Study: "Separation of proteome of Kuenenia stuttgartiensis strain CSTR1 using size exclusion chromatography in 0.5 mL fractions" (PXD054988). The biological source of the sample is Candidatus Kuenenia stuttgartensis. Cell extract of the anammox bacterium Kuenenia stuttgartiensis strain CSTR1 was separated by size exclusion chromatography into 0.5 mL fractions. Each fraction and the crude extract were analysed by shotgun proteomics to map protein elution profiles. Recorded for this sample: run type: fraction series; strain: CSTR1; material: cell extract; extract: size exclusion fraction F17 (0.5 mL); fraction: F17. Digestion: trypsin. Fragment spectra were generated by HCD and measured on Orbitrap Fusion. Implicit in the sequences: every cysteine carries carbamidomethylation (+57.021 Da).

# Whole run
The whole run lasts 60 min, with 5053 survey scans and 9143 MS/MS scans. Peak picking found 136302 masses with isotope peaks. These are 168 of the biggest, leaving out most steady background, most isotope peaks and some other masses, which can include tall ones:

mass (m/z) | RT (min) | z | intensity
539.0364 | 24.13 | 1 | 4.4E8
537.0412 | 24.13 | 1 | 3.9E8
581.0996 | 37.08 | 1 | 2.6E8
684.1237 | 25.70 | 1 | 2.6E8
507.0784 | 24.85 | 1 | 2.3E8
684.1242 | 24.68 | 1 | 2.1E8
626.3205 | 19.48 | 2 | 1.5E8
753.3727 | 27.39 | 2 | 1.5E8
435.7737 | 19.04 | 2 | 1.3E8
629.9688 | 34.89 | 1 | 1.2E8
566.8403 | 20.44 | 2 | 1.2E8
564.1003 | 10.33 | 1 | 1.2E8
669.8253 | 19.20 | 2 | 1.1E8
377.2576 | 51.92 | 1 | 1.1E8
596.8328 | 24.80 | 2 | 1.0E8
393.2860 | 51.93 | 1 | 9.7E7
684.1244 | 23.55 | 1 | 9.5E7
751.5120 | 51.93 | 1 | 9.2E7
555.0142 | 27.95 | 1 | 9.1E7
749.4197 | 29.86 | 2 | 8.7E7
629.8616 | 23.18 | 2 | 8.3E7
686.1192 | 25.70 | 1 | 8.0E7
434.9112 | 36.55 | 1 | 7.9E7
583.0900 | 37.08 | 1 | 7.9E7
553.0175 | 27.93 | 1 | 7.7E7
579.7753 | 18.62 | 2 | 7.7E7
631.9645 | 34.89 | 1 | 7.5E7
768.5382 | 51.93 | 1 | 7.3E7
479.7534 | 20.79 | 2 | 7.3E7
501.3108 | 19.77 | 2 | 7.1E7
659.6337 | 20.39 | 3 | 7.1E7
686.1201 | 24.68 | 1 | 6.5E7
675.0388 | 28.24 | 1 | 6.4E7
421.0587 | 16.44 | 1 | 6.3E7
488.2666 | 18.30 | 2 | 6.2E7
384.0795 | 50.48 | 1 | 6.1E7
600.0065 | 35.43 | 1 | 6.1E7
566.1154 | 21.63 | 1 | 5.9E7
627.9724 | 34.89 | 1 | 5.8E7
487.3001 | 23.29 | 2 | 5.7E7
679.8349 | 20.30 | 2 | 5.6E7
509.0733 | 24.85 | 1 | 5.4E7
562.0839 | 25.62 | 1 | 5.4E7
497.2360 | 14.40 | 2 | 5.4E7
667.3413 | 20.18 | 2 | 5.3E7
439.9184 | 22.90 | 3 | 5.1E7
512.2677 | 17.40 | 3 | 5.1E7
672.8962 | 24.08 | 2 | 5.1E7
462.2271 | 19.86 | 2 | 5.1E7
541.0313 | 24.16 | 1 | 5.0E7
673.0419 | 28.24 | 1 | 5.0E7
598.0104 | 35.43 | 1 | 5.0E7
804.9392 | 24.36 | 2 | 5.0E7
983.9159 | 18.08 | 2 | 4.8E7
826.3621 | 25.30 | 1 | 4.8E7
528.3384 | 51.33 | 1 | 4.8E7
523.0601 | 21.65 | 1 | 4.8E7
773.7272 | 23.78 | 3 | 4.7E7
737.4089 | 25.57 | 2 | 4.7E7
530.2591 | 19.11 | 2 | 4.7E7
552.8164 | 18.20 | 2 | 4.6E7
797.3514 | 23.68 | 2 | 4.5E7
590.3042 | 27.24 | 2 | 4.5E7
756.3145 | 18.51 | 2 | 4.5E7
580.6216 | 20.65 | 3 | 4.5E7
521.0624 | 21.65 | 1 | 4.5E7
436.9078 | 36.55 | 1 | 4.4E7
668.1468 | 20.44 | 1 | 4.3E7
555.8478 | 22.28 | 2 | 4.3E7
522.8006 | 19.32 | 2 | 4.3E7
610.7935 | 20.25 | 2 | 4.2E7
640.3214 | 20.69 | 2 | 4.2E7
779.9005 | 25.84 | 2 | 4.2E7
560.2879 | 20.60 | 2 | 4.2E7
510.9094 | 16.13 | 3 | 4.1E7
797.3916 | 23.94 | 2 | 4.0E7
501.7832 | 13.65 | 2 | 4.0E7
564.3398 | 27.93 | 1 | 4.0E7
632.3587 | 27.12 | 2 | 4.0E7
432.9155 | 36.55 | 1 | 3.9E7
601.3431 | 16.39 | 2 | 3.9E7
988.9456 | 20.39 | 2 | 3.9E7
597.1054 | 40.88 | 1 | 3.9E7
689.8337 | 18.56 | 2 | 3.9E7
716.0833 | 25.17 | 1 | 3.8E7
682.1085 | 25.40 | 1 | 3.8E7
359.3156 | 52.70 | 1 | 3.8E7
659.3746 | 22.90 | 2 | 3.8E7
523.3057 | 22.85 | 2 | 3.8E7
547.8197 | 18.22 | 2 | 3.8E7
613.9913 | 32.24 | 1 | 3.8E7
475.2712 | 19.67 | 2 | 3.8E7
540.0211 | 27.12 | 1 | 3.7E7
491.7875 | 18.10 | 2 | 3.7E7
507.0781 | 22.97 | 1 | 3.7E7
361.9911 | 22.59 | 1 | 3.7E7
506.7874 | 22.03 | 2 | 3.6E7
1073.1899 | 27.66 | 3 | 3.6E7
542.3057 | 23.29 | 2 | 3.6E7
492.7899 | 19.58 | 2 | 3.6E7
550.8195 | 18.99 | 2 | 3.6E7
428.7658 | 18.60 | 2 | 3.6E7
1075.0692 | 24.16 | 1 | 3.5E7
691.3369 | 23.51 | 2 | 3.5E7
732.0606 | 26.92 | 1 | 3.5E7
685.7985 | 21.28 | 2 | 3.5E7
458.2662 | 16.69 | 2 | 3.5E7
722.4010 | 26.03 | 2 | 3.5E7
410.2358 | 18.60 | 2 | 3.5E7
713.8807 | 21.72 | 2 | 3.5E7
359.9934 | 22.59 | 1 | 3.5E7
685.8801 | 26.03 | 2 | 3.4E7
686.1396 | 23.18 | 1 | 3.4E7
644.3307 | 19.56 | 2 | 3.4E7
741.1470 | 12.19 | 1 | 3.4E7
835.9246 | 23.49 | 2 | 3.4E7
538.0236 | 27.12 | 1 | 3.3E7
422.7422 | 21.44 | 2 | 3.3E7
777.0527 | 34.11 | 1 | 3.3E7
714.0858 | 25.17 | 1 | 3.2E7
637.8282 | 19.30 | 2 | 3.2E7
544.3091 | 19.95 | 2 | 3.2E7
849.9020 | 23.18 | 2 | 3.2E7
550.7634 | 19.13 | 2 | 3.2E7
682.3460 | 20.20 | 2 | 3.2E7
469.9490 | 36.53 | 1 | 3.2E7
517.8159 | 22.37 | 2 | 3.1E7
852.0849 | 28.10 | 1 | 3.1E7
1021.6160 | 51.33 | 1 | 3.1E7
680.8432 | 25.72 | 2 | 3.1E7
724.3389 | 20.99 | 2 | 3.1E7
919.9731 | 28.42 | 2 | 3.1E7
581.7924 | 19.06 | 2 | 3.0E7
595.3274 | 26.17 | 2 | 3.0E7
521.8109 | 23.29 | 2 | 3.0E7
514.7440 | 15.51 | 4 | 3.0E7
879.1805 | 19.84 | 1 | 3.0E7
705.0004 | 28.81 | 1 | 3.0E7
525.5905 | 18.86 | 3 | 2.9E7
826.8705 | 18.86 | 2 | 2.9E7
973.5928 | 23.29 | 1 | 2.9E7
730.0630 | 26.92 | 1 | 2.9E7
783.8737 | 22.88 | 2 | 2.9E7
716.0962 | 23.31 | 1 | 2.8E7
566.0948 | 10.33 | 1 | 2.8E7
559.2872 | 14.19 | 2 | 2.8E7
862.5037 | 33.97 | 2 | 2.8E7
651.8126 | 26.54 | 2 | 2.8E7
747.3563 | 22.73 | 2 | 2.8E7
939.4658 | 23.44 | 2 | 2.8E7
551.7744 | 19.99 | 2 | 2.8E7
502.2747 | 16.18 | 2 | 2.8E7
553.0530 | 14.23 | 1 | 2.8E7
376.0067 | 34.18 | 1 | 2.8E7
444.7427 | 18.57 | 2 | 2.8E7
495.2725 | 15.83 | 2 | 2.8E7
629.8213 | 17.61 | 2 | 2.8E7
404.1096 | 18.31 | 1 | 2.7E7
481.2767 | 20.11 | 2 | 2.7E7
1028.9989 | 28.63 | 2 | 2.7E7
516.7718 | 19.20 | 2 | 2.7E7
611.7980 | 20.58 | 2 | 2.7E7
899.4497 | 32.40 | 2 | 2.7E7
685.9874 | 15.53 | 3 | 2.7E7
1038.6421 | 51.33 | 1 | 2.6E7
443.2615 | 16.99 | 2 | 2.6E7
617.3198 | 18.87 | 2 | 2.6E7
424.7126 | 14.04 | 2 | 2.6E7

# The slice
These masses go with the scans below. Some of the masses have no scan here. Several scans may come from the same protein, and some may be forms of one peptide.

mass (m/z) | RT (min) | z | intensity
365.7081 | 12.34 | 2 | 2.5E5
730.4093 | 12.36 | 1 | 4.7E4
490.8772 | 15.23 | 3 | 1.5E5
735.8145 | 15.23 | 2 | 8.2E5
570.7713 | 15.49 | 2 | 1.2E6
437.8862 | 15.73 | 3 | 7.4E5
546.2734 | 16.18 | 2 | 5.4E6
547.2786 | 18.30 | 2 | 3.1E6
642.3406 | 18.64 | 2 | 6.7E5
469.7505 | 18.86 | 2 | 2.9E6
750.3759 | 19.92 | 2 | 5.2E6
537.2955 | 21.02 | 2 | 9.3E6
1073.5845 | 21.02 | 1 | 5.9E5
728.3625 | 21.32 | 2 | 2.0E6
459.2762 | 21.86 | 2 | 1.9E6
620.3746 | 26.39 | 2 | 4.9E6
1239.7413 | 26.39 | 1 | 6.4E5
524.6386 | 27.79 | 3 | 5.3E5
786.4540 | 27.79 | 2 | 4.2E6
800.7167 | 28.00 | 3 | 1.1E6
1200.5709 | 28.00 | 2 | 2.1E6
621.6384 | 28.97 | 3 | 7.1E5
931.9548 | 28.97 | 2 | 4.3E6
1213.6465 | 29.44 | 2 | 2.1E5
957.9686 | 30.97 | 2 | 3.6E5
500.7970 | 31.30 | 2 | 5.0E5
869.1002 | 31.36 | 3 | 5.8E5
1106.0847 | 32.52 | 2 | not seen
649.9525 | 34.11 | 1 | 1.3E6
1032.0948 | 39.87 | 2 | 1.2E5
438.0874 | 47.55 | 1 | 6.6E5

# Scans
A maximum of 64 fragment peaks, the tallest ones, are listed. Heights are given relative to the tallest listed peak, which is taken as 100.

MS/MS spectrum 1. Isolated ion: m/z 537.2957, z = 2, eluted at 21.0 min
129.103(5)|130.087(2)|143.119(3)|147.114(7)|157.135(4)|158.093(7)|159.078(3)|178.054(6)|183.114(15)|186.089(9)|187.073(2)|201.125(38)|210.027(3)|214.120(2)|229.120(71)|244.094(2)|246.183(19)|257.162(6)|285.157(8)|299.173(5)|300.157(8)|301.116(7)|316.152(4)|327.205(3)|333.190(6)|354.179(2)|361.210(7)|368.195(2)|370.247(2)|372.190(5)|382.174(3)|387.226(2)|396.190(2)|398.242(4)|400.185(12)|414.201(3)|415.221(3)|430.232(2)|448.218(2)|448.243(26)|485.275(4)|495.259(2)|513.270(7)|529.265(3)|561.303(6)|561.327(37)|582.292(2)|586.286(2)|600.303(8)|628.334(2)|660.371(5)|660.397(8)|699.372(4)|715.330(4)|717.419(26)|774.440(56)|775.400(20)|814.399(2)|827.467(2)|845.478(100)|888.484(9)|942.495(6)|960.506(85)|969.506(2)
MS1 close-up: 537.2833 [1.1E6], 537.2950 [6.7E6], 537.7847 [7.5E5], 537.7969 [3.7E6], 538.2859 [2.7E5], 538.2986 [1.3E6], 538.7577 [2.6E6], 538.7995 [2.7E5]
Annotated peaks: 147.114 = y1; 246.183 = y2; 361.210 = y3; 448.243 = y4; 561.327 = y5; 660.397 = y6; 717.419 = y7; 774.440 = y8; 845.478 = y9; 960.506 = y10; 229.120 = b2; 300.157 = b3; 414.201 = b5; 513.270 = b6; 129.103 = y1-18; 130.087 = y1-17; 430.232 = y4-18; 827.467 = y9-18; 942.495 = y10-18; 396.190 = b5-18; 495.259 = b6-18; 201.125 = a2; 485.275 = a6; 159.078 = DA-28 internal; 186.089 = AGG internal; 187.073 = DA internal; 214.120 = GGV internal; 244.094 = DAG internal; 285.157 = AGGV internal; 301.116 = DAGG internal; 316.152 = ISD internal; 327.205 = GGVI internal; 415.221 = VISD internal
Proposed sequence: IDAGGVISDVK - very high, 99%
From: Nitrogen fixation protein NifU (nifU, Q1Q2D7, Kuenenia stuttgartiensis)

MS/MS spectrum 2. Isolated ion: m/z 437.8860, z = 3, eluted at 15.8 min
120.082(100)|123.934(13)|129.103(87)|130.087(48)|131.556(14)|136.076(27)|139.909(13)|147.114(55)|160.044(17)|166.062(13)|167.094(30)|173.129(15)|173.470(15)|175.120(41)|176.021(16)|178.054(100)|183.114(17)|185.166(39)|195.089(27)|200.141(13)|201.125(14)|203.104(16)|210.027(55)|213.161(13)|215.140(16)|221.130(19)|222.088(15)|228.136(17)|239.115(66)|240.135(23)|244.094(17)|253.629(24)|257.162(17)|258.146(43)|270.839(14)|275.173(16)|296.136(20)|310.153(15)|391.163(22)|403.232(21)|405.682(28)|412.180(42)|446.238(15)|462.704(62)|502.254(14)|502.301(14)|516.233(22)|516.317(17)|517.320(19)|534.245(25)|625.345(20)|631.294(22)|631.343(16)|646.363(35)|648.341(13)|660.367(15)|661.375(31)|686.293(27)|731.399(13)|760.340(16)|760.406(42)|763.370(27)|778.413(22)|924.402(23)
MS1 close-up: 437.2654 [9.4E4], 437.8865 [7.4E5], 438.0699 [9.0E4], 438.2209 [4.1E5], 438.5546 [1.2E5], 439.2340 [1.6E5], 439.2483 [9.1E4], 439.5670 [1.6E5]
Annotated peaks: 147.114 = y1; 275.173 = y2; 502.301 = y4; 631.343 = y5; 778.413 = y6; 239.115 = b2; 310.153 = b3; 534.245 = b5; 405.682 = b7^2; 924.402 = b8; 462.704 = b8^2; 129.103 = y1-18; 130.087 = y1-17; 257.162 = y2-18; 258.146 = y2-17; 760.406 = y6-18; 516.233 = b5-18; 296.136 = HAS internal; 391.163 = FEN internal; 120.082 = imm. F
Proposed sequence: THASHFENIQK - very high, 99%
From: Galactose-1-phosphate uridylyltransferase (KsCSTR_36080, A0A6G7GUU8, Kuenenia stuttgartiensis)

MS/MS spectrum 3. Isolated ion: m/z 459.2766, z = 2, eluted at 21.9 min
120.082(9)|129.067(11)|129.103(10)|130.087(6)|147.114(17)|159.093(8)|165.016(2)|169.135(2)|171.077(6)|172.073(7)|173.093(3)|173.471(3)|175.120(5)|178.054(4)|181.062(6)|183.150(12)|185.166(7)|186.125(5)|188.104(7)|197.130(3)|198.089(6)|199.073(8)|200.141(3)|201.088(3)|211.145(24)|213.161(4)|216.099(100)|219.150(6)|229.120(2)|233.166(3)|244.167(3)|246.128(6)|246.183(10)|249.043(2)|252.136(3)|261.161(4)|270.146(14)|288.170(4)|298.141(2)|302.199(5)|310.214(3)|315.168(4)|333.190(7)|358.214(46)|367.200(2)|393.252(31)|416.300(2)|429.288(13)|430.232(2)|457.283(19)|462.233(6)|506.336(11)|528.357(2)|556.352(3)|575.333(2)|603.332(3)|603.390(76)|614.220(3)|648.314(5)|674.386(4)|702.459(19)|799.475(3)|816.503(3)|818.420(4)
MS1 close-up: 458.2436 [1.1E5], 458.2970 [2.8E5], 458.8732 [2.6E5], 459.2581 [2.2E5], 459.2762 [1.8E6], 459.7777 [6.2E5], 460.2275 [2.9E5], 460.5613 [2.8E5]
Annotated peaks: 147.114 = y1; 246.183 = y2; 393.252 = y3; 506.336 = y4; 603.390 = y5; 302.199 = y5^2; 702.459 = y6; 816.503 = y7; 216.099 = b2; 315.168 = b3; 129.103 = y1-18; 130.087 = y1-17; 799.475 = y7-17; 198.089 = b2-18; 199.073 = b2-17; 298.141 = b3-17; 188.104 = a2; 169.135 = VP-28 internal; 183.150 = PI-28 internal; 197.130 = VP internal; 211.145 = PI internal; 233.166 = IF-28 internal; 261.161 = IF internal; 310.214 = VPI internal; 358.214 = PIF internal; 457.283 = VPIF internal; 120.082 = imm. F
Proposed sequence: TNVPIFVK - very high, 99%
From: Dihydroorotate dehydrogenase (pyrD, Q1Q4L5, Kuenenia stuttgartiensis)

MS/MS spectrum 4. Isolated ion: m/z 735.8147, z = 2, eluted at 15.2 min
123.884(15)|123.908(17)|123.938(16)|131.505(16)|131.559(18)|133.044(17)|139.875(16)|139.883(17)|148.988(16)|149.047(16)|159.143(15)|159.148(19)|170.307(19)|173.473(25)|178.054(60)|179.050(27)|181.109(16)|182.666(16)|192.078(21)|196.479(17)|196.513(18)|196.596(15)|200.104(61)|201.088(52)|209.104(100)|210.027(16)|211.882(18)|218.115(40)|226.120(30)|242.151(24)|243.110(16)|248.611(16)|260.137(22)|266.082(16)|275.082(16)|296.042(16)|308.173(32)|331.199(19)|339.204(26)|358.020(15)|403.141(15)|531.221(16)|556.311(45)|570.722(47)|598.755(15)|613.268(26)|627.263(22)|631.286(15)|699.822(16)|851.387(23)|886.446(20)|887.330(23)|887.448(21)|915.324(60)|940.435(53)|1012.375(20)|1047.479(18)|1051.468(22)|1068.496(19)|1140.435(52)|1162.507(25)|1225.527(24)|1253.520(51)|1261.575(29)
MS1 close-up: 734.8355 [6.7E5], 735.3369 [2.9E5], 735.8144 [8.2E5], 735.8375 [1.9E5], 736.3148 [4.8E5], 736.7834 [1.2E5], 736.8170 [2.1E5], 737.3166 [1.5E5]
Annotated peaks: 218.115 = y2; 331.199 = y3; 556.311 = y5; 940.435 = y8; 1068.496 = y9; 243.110 = b4; 403.141 = b5; 915.324 = b9; 1012.375 = b10; 1140.435 = b11; 570.722 = b11^2; 1253.520 = b12; 627.263 = b12^2; 200.104 = y2-18; 201.088 = y2-17; 1051.468 = y9-17; 887.330 = a9; 1225.527 = a12; 275.082 = GGC internal; 339.204 = PQI internal; 133.044 = imm. C(cam)
Proposed sequence: AGGGCQSCHPQIQA - very high, 99%
From: Nitrogen fixation protein NifU (nifU, Q1Q2D7, Kuenenia stuttgartiensis)

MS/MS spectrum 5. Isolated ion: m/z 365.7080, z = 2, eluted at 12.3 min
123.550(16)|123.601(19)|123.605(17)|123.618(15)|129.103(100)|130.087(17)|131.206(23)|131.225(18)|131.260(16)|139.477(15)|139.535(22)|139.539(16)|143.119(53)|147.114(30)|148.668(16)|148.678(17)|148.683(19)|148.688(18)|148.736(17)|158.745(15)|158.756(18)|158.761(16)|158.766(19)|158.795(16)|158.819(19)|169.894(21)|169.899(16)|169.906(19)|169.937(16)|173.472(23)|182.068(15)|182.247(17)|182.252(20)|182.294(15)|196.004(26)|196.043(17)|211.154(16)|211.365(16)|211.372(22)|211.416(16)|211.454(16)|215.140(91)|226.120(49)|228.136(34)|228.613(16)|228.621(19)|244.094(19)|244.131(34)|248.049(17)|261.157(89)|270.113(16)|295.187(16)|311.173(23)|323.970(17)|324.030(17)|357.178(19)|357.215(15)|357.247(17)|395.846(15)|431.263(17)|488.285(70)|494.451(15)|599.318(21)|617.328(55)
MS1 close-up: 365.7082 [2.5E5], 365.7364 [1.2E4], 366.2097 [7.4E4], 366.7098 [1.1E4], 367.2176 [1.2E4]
Annotated peaks: 147.114 = y1; 261.157 = y2; 431.263 = y4; 488.285 = y5; 617.328 = y6; 357.178 = b4; 129.103 = y1-18; 130.087 = y1-17; 244.131 = y2-17; 357.215 = y3-17; 599.318 = y6-18; 215.140 = a2; 228.136 = GGL internal; 244.094 = EGG internal
Proposed sequence: IEGGLNK - high, 95%
From: Galactose-1-phosphate uridylyltransferase (KsCSTR_36080, A0A6G7GUU8, Kuenenia stuttgartiensis)

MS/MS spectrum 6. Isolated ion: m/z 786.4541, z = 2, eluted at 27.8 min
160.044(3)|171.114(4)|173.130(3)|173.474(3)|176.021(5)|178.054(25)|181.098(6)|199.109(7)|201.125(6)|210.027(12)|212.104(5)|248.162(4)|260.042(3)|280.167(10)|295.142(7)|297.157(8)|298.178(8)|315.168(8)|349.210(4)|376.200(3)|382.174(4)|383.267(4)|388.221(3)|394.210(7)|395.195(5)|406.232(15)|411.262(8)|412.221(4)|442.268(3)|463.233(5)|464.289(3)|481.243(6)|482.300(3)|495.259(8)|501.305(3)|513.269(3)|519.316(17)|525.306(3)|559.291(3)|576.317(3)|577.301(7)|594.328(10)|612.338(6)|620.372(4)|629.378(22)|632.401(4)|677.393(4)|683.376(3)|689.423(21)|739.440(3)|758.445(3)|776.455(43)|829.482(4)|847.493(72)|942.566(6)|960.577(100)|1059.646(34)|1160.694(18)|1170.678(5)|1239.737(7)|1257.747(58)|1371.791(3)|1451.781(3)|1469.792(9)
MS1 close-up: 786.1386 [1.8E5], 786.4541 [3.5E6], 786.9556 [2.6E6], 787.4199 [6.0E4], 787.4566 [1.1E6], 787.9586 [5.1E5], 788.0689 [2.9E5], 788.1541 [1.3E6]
Annotated peaks: 248.162 = y2; 349.210 = y3; 406.232 = y4; 519.316 = y5; 632.401 = y6; 689.423 = y7; 776.455 = y8; 847.493 = y9; 960.577 = y10; 1059.646 = y11; 1160.694 = y12; 1257.747 = y13; 629.378 = y13^2; 1371.791 = y14; 201.125 = b2; 315.168 = b3; 412.221 = b4; 513.269 = b5; 612.338 = b6; 388.221 = y4-18; 501.305 = y5-18; 758.445 = y8-18; 829.482 = y9-18; 942.566 = y10-18; 1239.737 = y13-18; 620.372 = y13-18^2; 677.393 = y14-18^2; 297.157 = b3-18; 394.210 = b4-18; 395.195 = b4-17; 495.259 = b5-18; 594.328 = b6-18; 173.130 = a2; 171.114 = GI internal; 181.098 = PT-18 internal; 199.109 = PT internal; 212.104 = NP internal; 280.167 = PTV-18 internal; 298.178 = PTV internal; 411.262 = PTVL internal; 482.300 = PTVLA internal
Proposed sequence: LSNPTVLASGILGTTK - very high, 99%
From: Dihydroorotate dehydrogenase (pyrD, Q1Q4L5, Kuenenia stuttgartiensis)

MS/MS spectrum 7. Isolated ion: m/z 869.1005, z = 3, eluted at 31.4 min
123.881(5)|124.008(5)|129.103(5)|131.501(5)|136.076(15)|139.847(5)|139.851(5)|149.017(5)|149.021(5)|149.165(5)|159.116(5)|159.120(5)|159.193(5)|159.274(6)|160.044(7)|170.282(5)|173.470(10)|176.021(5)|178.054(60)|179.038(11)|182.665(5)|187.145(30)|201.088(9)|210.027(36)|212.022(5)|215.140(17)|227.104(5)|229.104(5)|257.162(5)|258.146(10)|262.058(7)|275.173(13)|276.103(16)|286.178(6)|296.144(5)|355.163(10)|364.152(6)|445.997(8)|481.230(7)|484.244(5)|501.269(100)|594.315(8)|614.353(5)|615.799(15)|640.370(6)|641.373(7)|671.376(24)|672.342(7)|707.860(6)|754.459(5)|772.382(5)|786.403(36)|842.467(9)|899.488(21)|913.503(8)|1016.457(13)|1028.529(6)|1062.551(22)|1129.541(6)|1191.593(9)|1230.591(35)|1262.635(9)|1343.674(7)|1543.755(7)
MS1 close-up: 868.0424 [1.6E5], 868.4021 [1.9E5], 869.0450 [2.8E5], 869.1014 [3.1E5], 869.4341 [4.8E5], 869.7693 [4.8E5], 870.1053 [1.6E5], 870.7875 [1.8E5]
Annotated peaks: 275.173 = y2; 501.269 = y4; 614.353 = y5; 671.376 = y6; 786.403 = y7; 899.488 = y8; 1062.551 = y9; 1191.593 = y10; 1262.635 = y11; 215.140 = b2; 286.178 = b3; 842.467 = b8; 913.503 = b9; 1028.529 = b10; 1230.591 = b12; 615.799 = b12^2; 1343.674 = b13; 672.342 = b13^2; 707.860 = b14^2; 1543.755 = b15; 772.382 = b15^2; 129.103 = y1-18; 257.162 = y2-18; 258.146 = y2-17; 484.244 = y4-17; 187.145 = a2; 201.088 = AE internal; 227.104 = PE internal; 355.163 = PEQ internal; 364.152 = AEY internal; 136.076 = imm. Y
Proposed sequence: TIAEAEKVADSDIAEYLDGLPEQK - very high, 99%
From: Nitrogen fixation protein NifU (nifU, Q1Q2D7, Kuenenia stuttgartiensis)

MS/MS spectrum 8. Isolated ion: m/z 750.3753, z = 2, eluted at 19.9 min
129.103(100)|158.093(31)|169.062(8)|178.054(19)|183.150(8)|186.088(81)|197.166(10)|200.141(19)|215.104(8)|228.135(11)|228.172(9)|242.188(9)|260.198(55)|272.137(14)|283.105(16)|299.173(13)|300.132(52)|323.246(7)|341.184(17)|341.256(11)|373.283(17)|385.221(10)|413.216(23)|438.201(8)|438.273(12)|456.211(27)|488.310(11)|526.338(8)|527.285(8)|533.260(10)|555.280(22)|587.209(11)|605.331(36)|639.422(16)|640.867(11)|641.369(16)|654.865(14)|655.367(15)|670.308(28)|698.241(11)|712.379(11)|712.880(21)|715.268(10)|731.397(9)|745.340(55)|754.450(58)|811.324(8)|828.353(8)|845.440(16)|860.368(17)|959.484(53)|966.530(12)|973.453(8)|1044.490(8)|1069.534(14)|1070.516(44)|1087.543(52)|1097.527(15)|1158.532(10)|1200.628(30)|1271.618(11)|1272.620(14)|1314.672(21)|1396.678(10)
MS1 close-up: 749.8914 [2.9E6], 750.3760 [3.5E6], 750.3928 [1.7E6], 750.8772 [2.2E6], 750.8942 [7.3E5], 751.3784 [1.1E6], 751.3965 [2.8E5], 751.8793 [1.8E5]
Annotated peaks: 260.198 = y2; 373.283 = y3; 488.310 = y4; 731.397 = y6; 845.440 = y7; 959.484 = y8; 1087.543 = y9; 1200.628 = y10; 1314.672 = y11; 186.088 = b2; 300.132 = b3; 413.216 = b4; 242.188 = y2-18; 1069.534 = y9-18; 1070.516 = y9-17; 169.062 = b2-17; 283.105 = b3-17; 158.093 = a2; 272.137 = a3; 385.221 = a4; 200.141 = NI-28 internal; 228.135 = NI internal; 299.173 = ANI internal
Proposed sequence: NANIQNNNEDIKL - very high, 99%
From: Galactose-1-phosphate uridylyltransferase (KsCSTR_36080, A0A6G7GUU8, Kuenenia stuttgartiensis)

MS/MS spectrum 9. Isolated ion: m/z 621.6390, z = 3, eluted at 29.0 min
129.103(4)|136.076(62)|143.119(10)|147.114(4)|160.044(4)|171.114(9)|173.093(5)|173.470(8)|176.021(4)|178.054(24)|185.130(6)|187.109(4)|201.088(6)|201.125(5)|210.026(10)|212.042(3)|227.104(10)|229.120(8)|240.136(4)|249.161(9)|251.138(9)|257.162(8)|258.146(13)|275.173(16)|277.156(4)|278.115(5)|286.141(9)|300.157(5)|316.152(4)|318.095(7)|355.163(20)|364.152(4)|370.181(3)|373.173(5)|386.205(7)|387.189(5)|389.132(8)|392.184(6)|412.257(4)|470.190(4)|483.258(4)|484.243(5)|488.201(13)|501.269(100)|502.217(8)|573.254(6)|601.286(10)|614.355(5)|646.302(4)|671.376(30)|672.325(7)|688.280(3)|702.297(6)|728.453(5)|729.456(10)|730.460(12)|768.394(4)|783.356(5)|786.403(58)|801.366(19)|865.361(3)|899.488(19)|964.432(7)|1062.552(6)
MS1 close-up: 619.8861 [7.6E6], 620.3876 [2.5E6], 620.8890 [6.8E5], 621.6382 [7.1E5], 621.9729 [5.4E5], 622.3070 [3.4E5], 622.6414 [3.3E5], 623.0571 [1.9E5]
Relative to scan 7, this peptide measures about 742.38 Da lighter. The peaks in common include that scan's y2, y4, y5, y6, y7, y8 and y9. Moved by the same mass: scan 7's b9 to 171.114 (b2 here), b10 to 286.141 (b3 here), b12 to 488.201 (b5 here), b13 to 601.286 (b6 here), b15 to 801.366 (b8 here).
Annotated peaks: 147.114 = y1; 275.173 = y2; 501.269 = y4; 251.138 = y4^2; 614.355 = y5; 671.376 = y6; 786.403 = y7; 899.488 = y8; 1062.552 = y9; 171.114 = b2; 286.141 = b3; 373.173 = b4; 488.201 = b5; 601.286 = b6; 672.325 = b7; 801.366 = b8; 964.432 = b9; 129.103 = y1-18; 257.162 = y2-18; 386.205 = y3-18; 387.189 = y3-17; 483.258 = y4-18; 484.243 = y4-17; 768.394 = y7-18; 355.163 = b4-18; 470.190 = b5-18; 783.356 = b8-18; 143.119 = a2; 258.146 = a3; 173.093 = AE-28 internal; 185.130 = IA internal; 201.088 = AE internal; 201.125 = DI-28 internal; 227.104 = PE internal; 229.120 = DI internal; 249.161 = YL-28 internal; 277.156 = YL internal; 300.157 = DIA internal; 316.152 = SDI internal; 318.095 = DSD internal; 364.152 = AEY internal; 389.132 = ADSD internal; 392.184 = YLD internal; 136.076 = imm. Y
Proposed sequence: VADSDIAEYLDGLPEQK - very high, 99%
From: Nitrogen fixation protein NifU (nifU, Q1Q2D7, Kuenenia stuttgartiensis)

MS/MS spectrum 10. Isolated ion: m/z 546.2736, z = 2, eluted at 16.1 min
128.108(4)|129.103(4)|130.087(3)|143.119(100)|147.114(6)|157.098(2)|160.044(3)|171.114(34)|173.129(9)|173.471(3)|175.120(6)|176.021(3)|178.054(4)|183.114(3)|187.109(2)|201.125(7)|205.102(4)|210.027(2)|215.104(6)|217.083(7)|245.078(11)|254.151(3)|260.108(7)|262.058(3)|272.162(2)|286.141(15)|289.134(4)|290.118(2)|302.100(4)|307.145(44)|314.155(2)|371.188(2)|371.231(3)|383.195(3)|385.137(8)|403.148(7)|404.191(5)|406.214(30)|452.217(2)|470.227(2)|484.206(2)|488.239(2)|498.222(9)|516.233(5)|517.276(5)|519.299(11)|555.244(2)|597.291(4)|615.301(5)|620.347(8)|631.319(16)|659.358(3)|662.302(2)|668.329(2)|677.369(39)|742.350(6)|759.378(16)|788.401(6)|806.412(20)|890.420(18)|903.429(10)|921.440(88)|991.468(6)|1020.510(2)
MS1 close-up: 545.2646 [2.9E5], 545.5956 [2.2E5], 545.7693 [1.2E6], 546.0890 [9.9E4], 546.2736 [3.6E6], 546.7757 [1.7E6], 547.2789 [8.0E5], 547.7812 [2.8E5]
Annotated peaks: 147.114 = y1; 307.145 = y2; 406.214 = y3; 519.299 = y4; 620.347 = y5; 677.369 = y6; 806.412 = y7; 921.440 = y8; 1020.510 = y9; 171.114 = b2; 286.141 = b3; 129.103 = y1-18; 130.087 = y1-17; 289.134 = y2-18; 290.118 = y2-17; 659.358 = y6-18; 788.401 = y7-18; 903.429 = y8-18; 452.217 = y8-18^2; 555.244 = b6-18; 668.329 = b7-18; 143.119 = a2; 187.109 = VD-28 internal; 215.104 = VD internal; 217.083 = DE-28 internal; 245.078 = DE internal; 254.151 = GTI-18 internal; 260.108 = VC internal; 272.162 = GTI internal; 302.100 = DEG internal; 371.231 = GTIV internal; 403.148 = DEGT internal
Proposed sequence: AVDEGTIVCK - very high, 99%
From: Nitrogen fixation protein NifU (nifU, Q1Q2D7, Kuenenia stuttgartiensis)

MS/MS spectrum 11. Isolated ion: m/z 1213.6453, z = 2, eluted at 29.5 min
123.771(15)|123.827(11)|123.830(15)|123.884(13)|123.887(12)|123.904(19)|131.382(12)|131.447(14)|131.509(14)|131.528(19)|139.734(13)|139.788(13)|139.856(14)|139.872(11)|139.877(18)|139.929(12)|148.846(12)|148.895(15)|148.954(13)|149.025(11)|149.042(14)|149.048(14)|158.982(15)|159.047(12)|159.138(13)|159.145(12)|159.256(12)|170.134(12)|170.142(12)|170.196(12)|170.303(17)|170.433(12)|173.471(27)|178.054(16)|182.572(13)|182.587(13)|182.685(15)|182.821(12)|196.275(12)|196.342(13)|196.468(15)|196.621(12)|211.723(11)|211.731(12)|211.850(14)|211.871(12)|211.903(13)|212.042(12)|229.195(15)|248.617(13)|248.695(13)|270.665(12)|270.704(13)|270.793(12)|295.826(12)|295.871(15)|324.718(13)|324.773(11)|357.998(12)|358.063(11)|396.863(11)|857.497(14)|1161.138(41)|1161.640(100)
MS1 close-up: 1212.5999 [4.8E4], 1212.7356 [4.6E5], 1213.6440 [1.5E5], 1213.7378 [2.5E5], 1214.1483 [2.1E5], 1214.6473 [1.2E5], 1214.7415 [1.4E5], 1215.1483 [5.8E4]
Annotated peaks: no ion series assigned
Proposed sequence: unknown

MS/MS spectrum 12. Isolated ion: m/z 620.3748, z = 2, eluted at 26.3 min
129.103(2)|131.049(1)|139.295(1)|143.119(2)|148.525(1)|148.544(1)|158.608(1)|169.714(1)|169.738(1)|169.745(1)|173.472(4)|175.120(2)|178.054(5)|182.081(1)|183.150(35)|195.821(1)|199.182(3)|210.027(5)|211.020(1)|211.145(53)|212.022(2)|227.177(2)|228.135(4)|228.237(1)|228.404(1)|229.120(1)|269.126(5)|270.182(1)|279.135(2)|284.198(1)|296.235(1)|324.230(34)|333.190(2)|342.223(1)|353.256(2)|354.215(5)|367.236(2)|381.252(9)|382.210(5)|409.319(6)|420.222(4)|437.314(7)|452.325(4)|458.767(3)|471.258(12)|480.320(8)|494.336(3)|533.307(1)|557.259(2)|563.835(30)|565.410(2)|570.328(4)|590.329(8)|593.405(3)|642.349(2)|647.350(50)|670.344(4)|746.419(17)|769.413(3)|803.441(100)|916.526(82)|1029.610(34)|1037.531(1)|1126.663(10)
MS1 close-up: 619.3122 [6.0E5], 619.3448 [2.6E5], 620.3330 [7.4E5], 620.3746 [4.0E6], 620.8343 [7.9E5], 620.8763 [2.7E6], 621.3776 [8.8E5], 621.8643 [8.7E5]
Annotated peaks: 175.120 = y1; 333.190 = y3; 420.222 = y4; 533.307 = y5; 590.329 = y6; 647.350 = y7; 746.419 = y8; 803.441 = y9; 916.526 = y10; 458.767 = y10^2; 1029.610 = y11; 1126.663 = y12; 563.835 = y12^2; 211.145 = b2; 324.230 = b3; 437.314 = b4; 494.336 = b5; 593.405 = b6; 183.150 = a2; 296.235 = a3; 409.319 = a4; 565.410 = a6; 199.182 = II-28 internal; 227.177 = II internal; 228.135 = GGI internal; 270.182 = IGV internal; 284.198 = IIG internal; 381.252 = PIIG internal; 480.320 = PIIGV internal
Proposed sequence: IPIIGVGGISTGR - very high, 99%
From: Dihydroorotate dehydrogenase (pyrD, Q1Q4L5, Kuenenia stuttgartiensis)

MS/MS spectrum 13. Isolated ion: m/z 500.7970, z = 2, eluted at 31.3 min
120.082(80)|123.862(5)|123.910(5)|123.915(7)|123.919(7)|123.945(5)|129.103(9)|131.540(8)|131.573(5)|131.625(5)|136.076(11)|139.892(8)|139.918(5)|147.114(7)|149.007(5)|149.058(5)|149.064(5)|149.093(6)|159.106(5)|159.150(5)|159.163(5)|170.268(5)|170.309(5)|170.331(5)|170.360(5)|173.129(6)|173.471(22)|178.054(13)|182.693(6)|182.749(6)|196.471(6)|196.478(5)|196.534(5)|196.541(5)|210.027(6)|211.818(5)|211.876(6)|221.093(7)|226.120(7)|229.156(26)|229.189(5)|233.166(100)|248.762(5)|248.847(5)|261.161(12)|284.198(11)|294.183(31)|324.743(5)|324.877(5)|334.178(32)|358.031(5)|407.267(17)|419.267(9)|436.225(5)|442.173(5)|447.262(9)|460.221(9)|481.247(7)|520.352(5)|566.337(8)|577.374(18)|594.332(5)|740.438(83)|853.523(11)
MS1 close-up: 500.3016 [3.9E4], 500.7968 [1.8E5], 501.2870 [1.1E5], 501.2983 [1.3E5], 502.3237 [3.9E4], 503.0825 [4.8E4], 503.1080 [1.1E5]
Annotated peaks: 147.114 = y1; 294.183 = y2; 407.267 = y3; 520.352 = y4; 577.374 = y5; 740.438 = y6; 853.523 = y7; 261.161 = b2; 481.247 = b4; 594.332 = b5; 129.103 = y1-18; 233.166 = a2; 566.337 = a5; 221.093 = YG internal; 284.198 = GLL internal; 334.178 = IYG internal; 447.262 = IYGL internal; 120.082 = imm. F; 136.076 = imm. Y
Proposed sequence: FIYGLLFK - very high, 99%
From: Galactose-1-phosphate uridylyltransferase (KsCSTR_36080, A0A6G7GUU8, Kuenenia stuttgartiensis)

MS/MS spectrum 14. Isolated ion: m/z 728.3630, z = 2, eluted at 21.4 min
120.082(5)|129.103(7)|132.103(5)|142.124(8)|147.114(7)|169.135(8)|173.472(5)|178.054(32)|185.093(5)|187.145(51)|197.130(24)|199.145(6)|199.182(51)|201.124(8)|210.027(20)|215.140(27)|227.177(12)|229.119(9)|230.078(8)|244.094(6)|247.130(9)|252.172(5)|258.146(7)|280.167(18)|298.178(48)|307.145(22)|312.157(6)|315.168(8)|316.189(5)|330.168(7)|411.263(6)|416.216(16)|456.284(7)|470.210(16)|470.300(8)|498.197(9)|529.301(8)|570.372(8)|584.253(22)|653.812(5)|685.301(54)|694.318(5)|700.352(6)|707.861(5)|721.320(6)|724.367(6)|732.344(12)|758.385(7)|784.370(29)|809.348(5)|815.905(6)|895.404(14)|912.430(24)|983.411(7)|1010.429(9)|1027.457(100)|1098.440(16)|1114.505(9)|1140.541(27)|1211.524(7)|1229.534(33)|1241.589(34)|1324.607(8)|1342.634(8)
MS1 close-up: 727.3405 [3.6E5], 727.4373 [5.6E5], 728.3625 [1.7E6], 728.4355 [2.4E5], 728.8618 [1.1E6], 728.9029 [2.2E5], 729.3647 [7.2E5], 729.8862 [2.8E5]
Annotated peaks: 147.114 = y1; 307.145 = y2; 470.210 = y3; 584.253 = y4; 685.301 = y5; 784.370 = y6; 912.430 = y7; 1027.457 = y8; 1140.541 = y9; 1241.589 = y10; 1342.634 = y11; 215.140 = b2; 316.189 = b3; 129.103 = y1-18; 895.404 = y7-17; 1010.429 = y8-17; 197.130 = b2-18; 298.178 = b3-18; 411.263 = b4-18; 187.145 = a2; 201.124 = VT internal; 229.119 = ID internal; 244.094 = DQ internal; 312.157 = TID-18 internal; 315.168 = VTN internal; 330.168 = TID internal
Proposed sequence: LTTIDQVTNYCK - very high, 99%
From: Nitrogen fixation protein NifU (nifU, Q1Q2D7, Kuenenia stuttgartiensis)

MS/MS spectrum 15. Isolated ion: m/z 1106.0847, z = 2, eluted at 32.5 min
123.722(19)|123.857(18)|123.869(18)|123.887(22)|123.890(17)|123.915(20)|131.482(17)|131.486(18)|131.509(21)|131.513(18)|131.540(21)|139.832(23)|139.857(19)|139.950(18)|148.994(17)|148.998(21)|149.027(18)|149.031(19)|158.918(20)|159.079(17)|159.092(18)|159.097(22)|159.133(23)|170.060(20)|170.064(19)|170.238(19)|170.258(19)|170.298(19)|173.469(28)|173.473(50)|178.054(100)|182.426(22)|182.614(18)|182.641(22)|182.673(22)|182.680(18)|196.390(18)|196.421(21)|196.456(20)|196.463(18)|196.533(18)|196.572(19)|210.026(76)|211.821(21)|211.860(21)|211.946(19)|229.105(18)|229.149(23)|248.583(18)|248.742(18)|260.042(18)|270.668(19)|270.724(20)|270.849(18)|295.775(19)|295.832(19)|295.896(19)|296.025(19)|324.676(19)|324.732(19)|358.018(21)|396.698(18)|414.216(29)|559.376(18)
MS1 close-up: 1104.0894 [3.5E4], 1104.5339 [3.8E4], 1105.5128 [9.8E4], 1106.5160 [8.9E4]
Annotated peaks: no ion series assigned
Proposed sequence: no reliable match

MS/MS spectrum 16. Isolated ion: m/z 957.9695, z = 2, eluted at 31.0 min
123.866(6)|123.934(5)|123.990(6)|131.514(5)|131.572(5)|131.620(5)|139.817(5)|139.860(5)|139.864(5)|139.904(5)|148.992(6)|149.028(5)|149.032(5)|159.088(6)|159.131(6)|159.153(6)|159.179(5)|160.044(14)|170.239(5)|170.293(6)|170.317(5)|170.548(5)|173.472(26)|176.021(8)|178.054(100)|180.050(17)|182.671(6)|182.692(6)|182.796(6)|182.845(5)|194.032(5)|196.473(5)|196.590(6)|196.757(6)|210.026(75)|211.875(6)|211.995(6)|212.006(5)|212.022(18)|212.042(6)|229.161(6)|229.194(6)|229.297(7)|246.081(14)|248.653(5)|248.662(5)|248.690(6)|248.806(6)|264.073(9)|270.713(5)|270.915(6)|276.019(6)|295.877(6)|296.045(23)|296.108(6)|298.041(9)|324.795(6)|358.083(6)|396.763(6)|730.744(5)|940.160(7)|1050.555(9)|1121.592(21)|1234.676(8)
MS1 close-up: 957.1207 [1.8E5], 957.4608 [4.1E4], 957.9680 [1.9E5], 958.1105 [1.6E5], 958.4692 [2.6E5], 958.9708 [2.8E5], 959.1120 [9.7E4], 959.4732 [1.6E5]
Annotated peaks: 1050.555 = y10; 1121.592 = y11; 1234.676 = y12
Proposed sequence: TFGCGSAIASASALTEMIK - low, 60%
From: Nitrogen fixation protein NifU (nifU, Q1Q2D7, Kuenenia stuttgartiensis), if the peptide is right

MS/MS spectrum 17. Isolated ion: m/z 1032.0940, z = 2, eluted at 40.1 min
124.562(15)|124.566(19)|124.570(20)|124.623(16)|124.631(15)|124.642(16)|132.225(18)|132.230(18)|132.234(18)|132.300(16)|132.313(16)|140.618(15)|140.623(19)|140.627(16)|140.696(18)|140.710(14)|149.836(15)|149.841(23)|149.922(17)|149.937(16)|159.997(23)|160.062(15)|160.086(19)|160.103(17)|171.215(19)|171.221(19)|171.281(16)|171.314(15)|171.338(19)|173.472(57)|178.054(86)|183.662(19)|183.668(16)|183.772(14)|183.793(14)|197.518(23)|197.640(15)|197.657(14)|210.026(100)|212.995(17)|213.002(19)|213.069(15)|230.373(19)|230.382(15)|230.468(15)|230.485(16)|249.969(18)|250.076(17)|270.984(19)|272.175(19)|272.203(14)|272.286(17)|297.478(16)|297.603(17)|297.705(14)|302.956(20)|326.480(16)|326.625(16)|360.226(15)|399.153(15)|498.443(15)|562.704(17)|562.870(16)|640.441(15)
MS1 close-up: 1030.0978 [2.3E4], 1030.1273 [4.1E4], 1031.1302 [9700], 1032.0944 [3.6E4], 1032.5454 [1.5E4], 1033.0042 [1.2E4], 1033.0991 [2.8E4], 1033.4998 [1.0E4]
Annotated peaks: no ion series assigned
Proposed sequence: not identified

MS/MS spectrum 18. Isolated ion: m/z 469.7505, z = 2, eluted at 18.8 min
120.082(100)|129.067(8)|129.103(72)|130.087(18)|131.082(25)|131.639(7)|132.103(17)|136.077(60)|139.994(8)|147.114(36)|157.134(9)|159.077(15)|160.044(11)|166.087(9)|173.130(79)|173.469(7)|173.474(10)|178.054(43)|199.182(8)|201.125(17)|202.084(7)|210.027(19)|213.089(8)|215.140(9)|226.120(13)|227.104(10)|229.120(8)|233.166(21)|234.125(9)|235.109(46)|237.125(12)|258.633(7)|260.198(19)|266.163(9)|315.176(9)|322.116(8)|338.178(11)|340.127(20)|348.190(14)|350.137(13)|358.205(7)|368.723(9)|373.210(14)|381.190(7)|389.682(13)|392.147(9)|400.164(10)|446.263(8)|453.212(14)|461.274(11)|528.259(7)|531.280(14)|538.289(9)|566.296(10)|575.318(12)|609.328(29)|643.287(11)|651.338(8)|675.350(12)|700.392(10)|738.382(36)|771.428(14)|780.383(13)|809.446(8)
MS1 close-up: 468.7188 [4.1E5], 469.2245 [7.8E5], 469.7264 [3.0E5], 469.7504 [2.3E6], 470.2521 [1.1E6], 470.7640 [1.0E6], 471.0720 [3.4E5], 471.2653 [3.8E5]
Annotated peaks: 147.114 = y1; 348.190 = y4; 461.274 = y5; 575.318 = y6; 738.382 = y7; 201.125 = b2; 129.103 = y1-18; 130.087 = y1-17; 166.087 = y4-17^2; 173.130 = a2; 202.084 = GGS internal; 136.077 = imm. Y
Proposed sequence: SLYNLGGSK - high, 90%
From: Keratin, type II cytoskeletal 5 (KRT5, P13647, Homo sapiens) (or a close relative), a common contaminant

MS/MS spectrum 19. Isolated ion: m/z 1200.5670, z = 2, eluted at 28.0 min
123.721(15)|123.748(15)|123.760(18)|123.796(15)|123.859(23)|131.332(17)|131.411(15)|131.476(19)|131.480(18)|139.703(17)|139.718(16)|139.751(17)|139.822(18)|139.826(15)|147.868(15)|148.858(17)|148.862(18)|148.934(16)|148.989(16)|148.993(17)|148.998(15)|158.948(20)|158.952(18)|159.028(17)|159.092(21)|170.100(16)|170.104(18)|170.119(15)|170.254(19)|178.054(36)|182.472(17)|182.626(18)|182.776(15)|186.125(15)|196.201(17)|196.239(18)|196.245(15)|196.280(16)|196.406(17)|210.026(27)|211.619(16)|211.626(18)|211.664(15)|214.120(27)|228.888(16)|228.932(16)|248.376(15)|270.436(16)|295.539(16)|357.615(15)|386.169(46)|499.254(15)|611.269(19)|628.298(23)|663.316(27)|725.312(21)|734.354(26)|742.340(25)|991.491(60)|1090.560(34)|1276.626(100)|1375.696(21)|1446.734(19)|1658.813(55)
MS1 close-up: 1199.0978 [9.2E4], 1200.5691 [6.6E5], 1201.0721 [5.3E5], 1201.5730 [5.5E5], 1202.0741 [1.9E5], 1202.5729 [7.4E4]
Annotated peaks: 663.316 = y6; 734.354 = y7; 991.491 = y10; 1090.560 = y11; 1276.626 = y13; 1375.696 = y14; 1446.734 = y15; 1658.813 = y17; 214.120 = b2; 386.169 = b4; 499.254 = b5; 628.298 = b6; 742.340 = b7; 611.269 = b6-17; 725.312 = b7-17; 186.125 = a2
Proposed sequence: NVGDIENPDAVGEVGSLACGDALK - very high, 99%
From: Nitrogen fixation protein NifU (nifU, Q1Q2D7, Kuenenia stuttgartiensis)

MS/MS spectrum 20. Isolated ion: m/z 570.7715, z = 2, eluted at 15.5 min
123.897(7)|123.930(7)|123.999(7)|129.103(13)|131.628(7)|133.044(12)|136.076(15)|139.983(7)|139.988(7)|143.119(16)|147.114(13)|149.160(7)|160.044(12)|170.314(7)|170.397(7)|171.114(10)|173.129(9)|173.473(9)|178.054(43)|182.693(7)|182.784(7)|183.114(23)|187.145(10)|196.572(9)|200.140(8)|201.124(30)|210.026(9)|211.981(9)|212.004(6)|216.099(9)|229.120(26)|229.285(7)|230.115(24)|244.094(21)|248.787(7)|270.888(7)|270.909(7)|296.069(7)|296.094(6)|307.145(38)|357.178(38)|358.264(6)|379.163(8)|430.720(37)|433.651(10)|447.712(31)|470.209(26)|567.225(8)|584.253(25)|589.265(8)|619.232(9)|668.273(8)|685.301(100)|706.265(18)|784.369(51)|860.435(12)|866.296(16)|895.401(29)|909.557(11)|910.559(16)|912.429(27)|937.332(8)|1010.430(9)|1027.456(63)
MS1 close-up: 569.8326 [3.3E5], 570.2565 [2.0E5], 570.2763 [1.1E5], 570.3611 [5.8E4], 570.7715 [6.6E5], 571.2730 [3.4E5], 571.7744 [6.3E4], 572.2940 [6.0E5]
Relative to scan 14, the neutral mass is about 315.18 Da lighter. Recurring here: that scan's y1, y2, y3, y4, y5, y6, y7 and y8.
Annotated peaks: 147.114 = y1; 307.145 = y2; 470.209 = y3; 584.253 = y4; 685.301 = y5; 784.369 = y6; 912.429 = y7; 1027.456 = y8; 229.120 = b2; 357.178 = b3; 129.103 = y1-18; 567.225 = y4-17; 668.273 = y5-17; 895.401 = y7-17; 447.712 = y7-18^2; 1010.430 = y8-17; 201.124 = a2; 216.099 = TN internal; 244.094 = DQ internal; 379.163 = TNY internal; 133.044 = imm. C(cam); 136.076 = imm. Y
Proposed sequence: IDQVTNYCK - very high, 99%
From: Nitrogen fixation protein NifU (nifU, Q1Q2D7, Kuenenia stuttgartiensis)

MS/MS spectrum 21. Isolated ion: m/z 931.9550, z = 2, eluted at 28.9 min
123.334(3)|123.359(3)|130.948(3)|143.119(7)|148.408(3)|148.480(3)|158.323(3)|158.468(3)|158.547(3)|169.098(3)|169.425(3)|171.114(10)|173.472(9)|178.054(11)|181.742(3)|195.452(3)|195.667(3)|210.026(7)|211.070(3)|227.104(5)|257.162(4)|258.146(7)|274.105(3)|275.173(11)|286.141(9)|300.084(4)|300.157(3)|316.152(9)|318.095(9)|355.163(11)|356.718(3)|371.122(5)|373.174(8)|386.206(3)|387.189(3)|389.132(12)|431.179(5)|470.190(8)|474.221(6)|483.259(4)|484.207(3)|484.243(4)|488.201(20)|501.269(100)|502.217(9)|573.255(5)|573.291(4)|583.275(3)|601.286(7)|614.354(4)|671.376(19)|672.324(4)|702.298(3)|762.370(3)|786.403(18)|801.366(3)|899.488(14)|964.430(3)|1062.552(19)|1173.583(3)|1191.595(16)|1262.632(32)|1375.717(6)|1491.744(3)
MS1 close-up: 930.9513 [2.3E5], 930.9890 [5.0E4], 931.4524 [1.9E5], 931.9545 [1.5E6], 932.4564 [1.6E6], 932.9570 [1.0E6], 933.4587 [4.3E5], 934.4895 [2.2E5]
Same neutral mass as scan 9, in a different charge state and at about the same time. The peaks in common include that scan's b9, y2, y4, y5, y6, y7, y8 and y9.
Annotated peaks: 275.173 = y2; 501.269 = y4; 614.354 = y5; 671.376 = y6; 786.403 = y7; 899.488 = y8; 1062.552 = y9; 1191.595 = y10; 1262.632 = y11; 1375.717 = y12; 171.114 = b2; 286.141 = b3; 373.174 = b4; 488.201 = b5; 601.286 = b6; 672.324 = b7; 801.366 = b8; 964.430 = b9; 257.162 = y2-18; 386.206 = y3-18; 387.189 = y3-17; 483.259 = y4-18; 484.243 = y4-17; 1173.583 = y10-18; 355.163 = b4-18; 470.190 = b5-18; 583.275 = b6-18; 143.119 = a2; 258.146 = a3; 573.291 = a6; 227.104 = PE internal; 274.105 = ADS internal; 300.084 = DSD-18 internal; 300.157 = DIA internal; 316.152 = SDI internal; 318.095 = DSD internal; 389.132 = ADSD internal; 431.179 = DSDI internal
Proposed sequence: VADSDIAEYLDGLPEQK - very high, 99%
From: Nitrogen fixation protein NifU (nifU, Q1Q2D7, Kuenenia stuttgartiensis)

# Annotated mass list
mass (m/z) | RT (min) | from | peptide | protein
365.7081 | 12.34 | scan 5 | IEGGLNK | Galactose-1-phosphate uridylyltransferase (A0A6G7GUU8)
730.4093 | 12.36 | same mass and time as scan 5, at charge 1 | IEGGLNK | Galactose-1-phosphate uridylyltransferase (A0A6G7GUU8)
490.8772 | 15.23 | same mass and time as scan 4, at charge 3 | AGGGCQSCHPQIQA | nifU
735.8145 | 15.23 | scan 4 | AGGGCQSCHPQIQA | nifU
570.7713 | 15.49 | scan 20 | IDQVTNYCK | nifU
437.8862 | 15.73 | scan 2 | THASHFENIQK | Galactose-1-phosphate uridylyltransferase (A0A6G7GUU8)
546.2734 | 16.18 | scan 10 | AVDEGTIVCK | nifU
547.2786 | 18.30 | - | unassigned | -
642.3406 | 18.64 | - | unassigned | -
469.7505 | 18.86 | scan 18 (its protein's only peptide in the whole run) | SLYNLGGSK | KRT5 of Homo sapiens (or a close relative), a contaminant (rests on one peptide)
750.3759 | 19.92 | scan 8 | NANIQNNNEDIKL | Galactose-1-phosphate uridylyltransferase (A0A6G7GUU8)
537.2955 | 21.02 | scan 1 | IDAGGVISDVK | nifU
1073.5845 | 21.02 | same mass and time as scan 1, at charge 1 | IDAGGVISDVK | nifU
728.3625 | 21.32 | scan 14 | LTTIDQVTNYCK | nifU
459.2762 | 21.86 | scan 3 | TNVPIFVK | pyrD
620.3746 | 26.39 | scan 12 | IPIIGVGGISTGR | pyrD
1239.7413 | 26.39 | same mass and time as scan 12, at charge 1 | IPIIGVGGISTGR | pyrD
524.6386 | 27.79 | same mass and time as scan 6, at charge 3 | LSNPTVLASGILGTTK | pyrD
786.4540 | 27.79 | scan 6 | LSNPTVLASGILGTTK | pyrD
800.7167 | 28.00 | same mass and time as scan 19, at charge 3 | NVGDIENPDAVGEVGSLACGDALK | nifU
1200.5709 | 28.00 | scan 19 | NVGDIENPDAVGEVGSLACGDALK | nifU
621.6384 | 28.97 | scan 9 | VADSDIAEYLDGLPEQK | nifU
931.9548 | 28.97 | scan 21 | VADSDIAEYLDGLPEQK | nifU
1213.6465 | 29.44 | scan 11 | unassigned | -
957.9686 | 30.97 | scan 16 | TFGCGSAIASASALTEMIK (uncertain) | nifU, if the peptide is right
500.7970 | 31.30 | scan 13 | FIYGLLFK | Galactose-1-phosphate uridylyltransferase (A0A6G7GUU8)
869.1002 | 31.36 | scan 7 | TIAEAEKVADSDIAEYLDGLPEQK | nifU
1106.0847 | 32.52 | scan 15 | unassigned | -
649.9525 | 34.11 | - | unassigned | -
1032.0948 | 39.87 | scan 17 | unassigned | -
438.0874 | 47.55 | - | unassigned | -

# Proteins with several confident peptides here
- Scans 1, 4, 7, 9, 10, 14, 19, 20 and 21: 8 peptides of Nitrogen fixation protein NifU (nifU, Q1Q2D7, Kuenenia stuttgartiensis). These scans cover residues 17-40, 45-55, 79-102, 128-137 and 155-180 of its 284 residues. Scan 16 may belong here too.
- Scans 2, 5, 8 and 13: 4 peptides of Galactose-1-phosphate uridylyltransferase (KsCSTR_36080, A0A6G7GUU8, Kuenenia stuttgartiensis). These scans cover residues 84-90, 146-153, 240-250 and 331-343 of its 343 residues.
- Scans 3, 6 and 12: 3 peptides of Dihydroorotate dehydrogenase (pyrD, Q1Q4L5, Kuenenia stuttgartiensis). These scans cover residues 15-30, 159-166 and 239-251 of its 306 residues.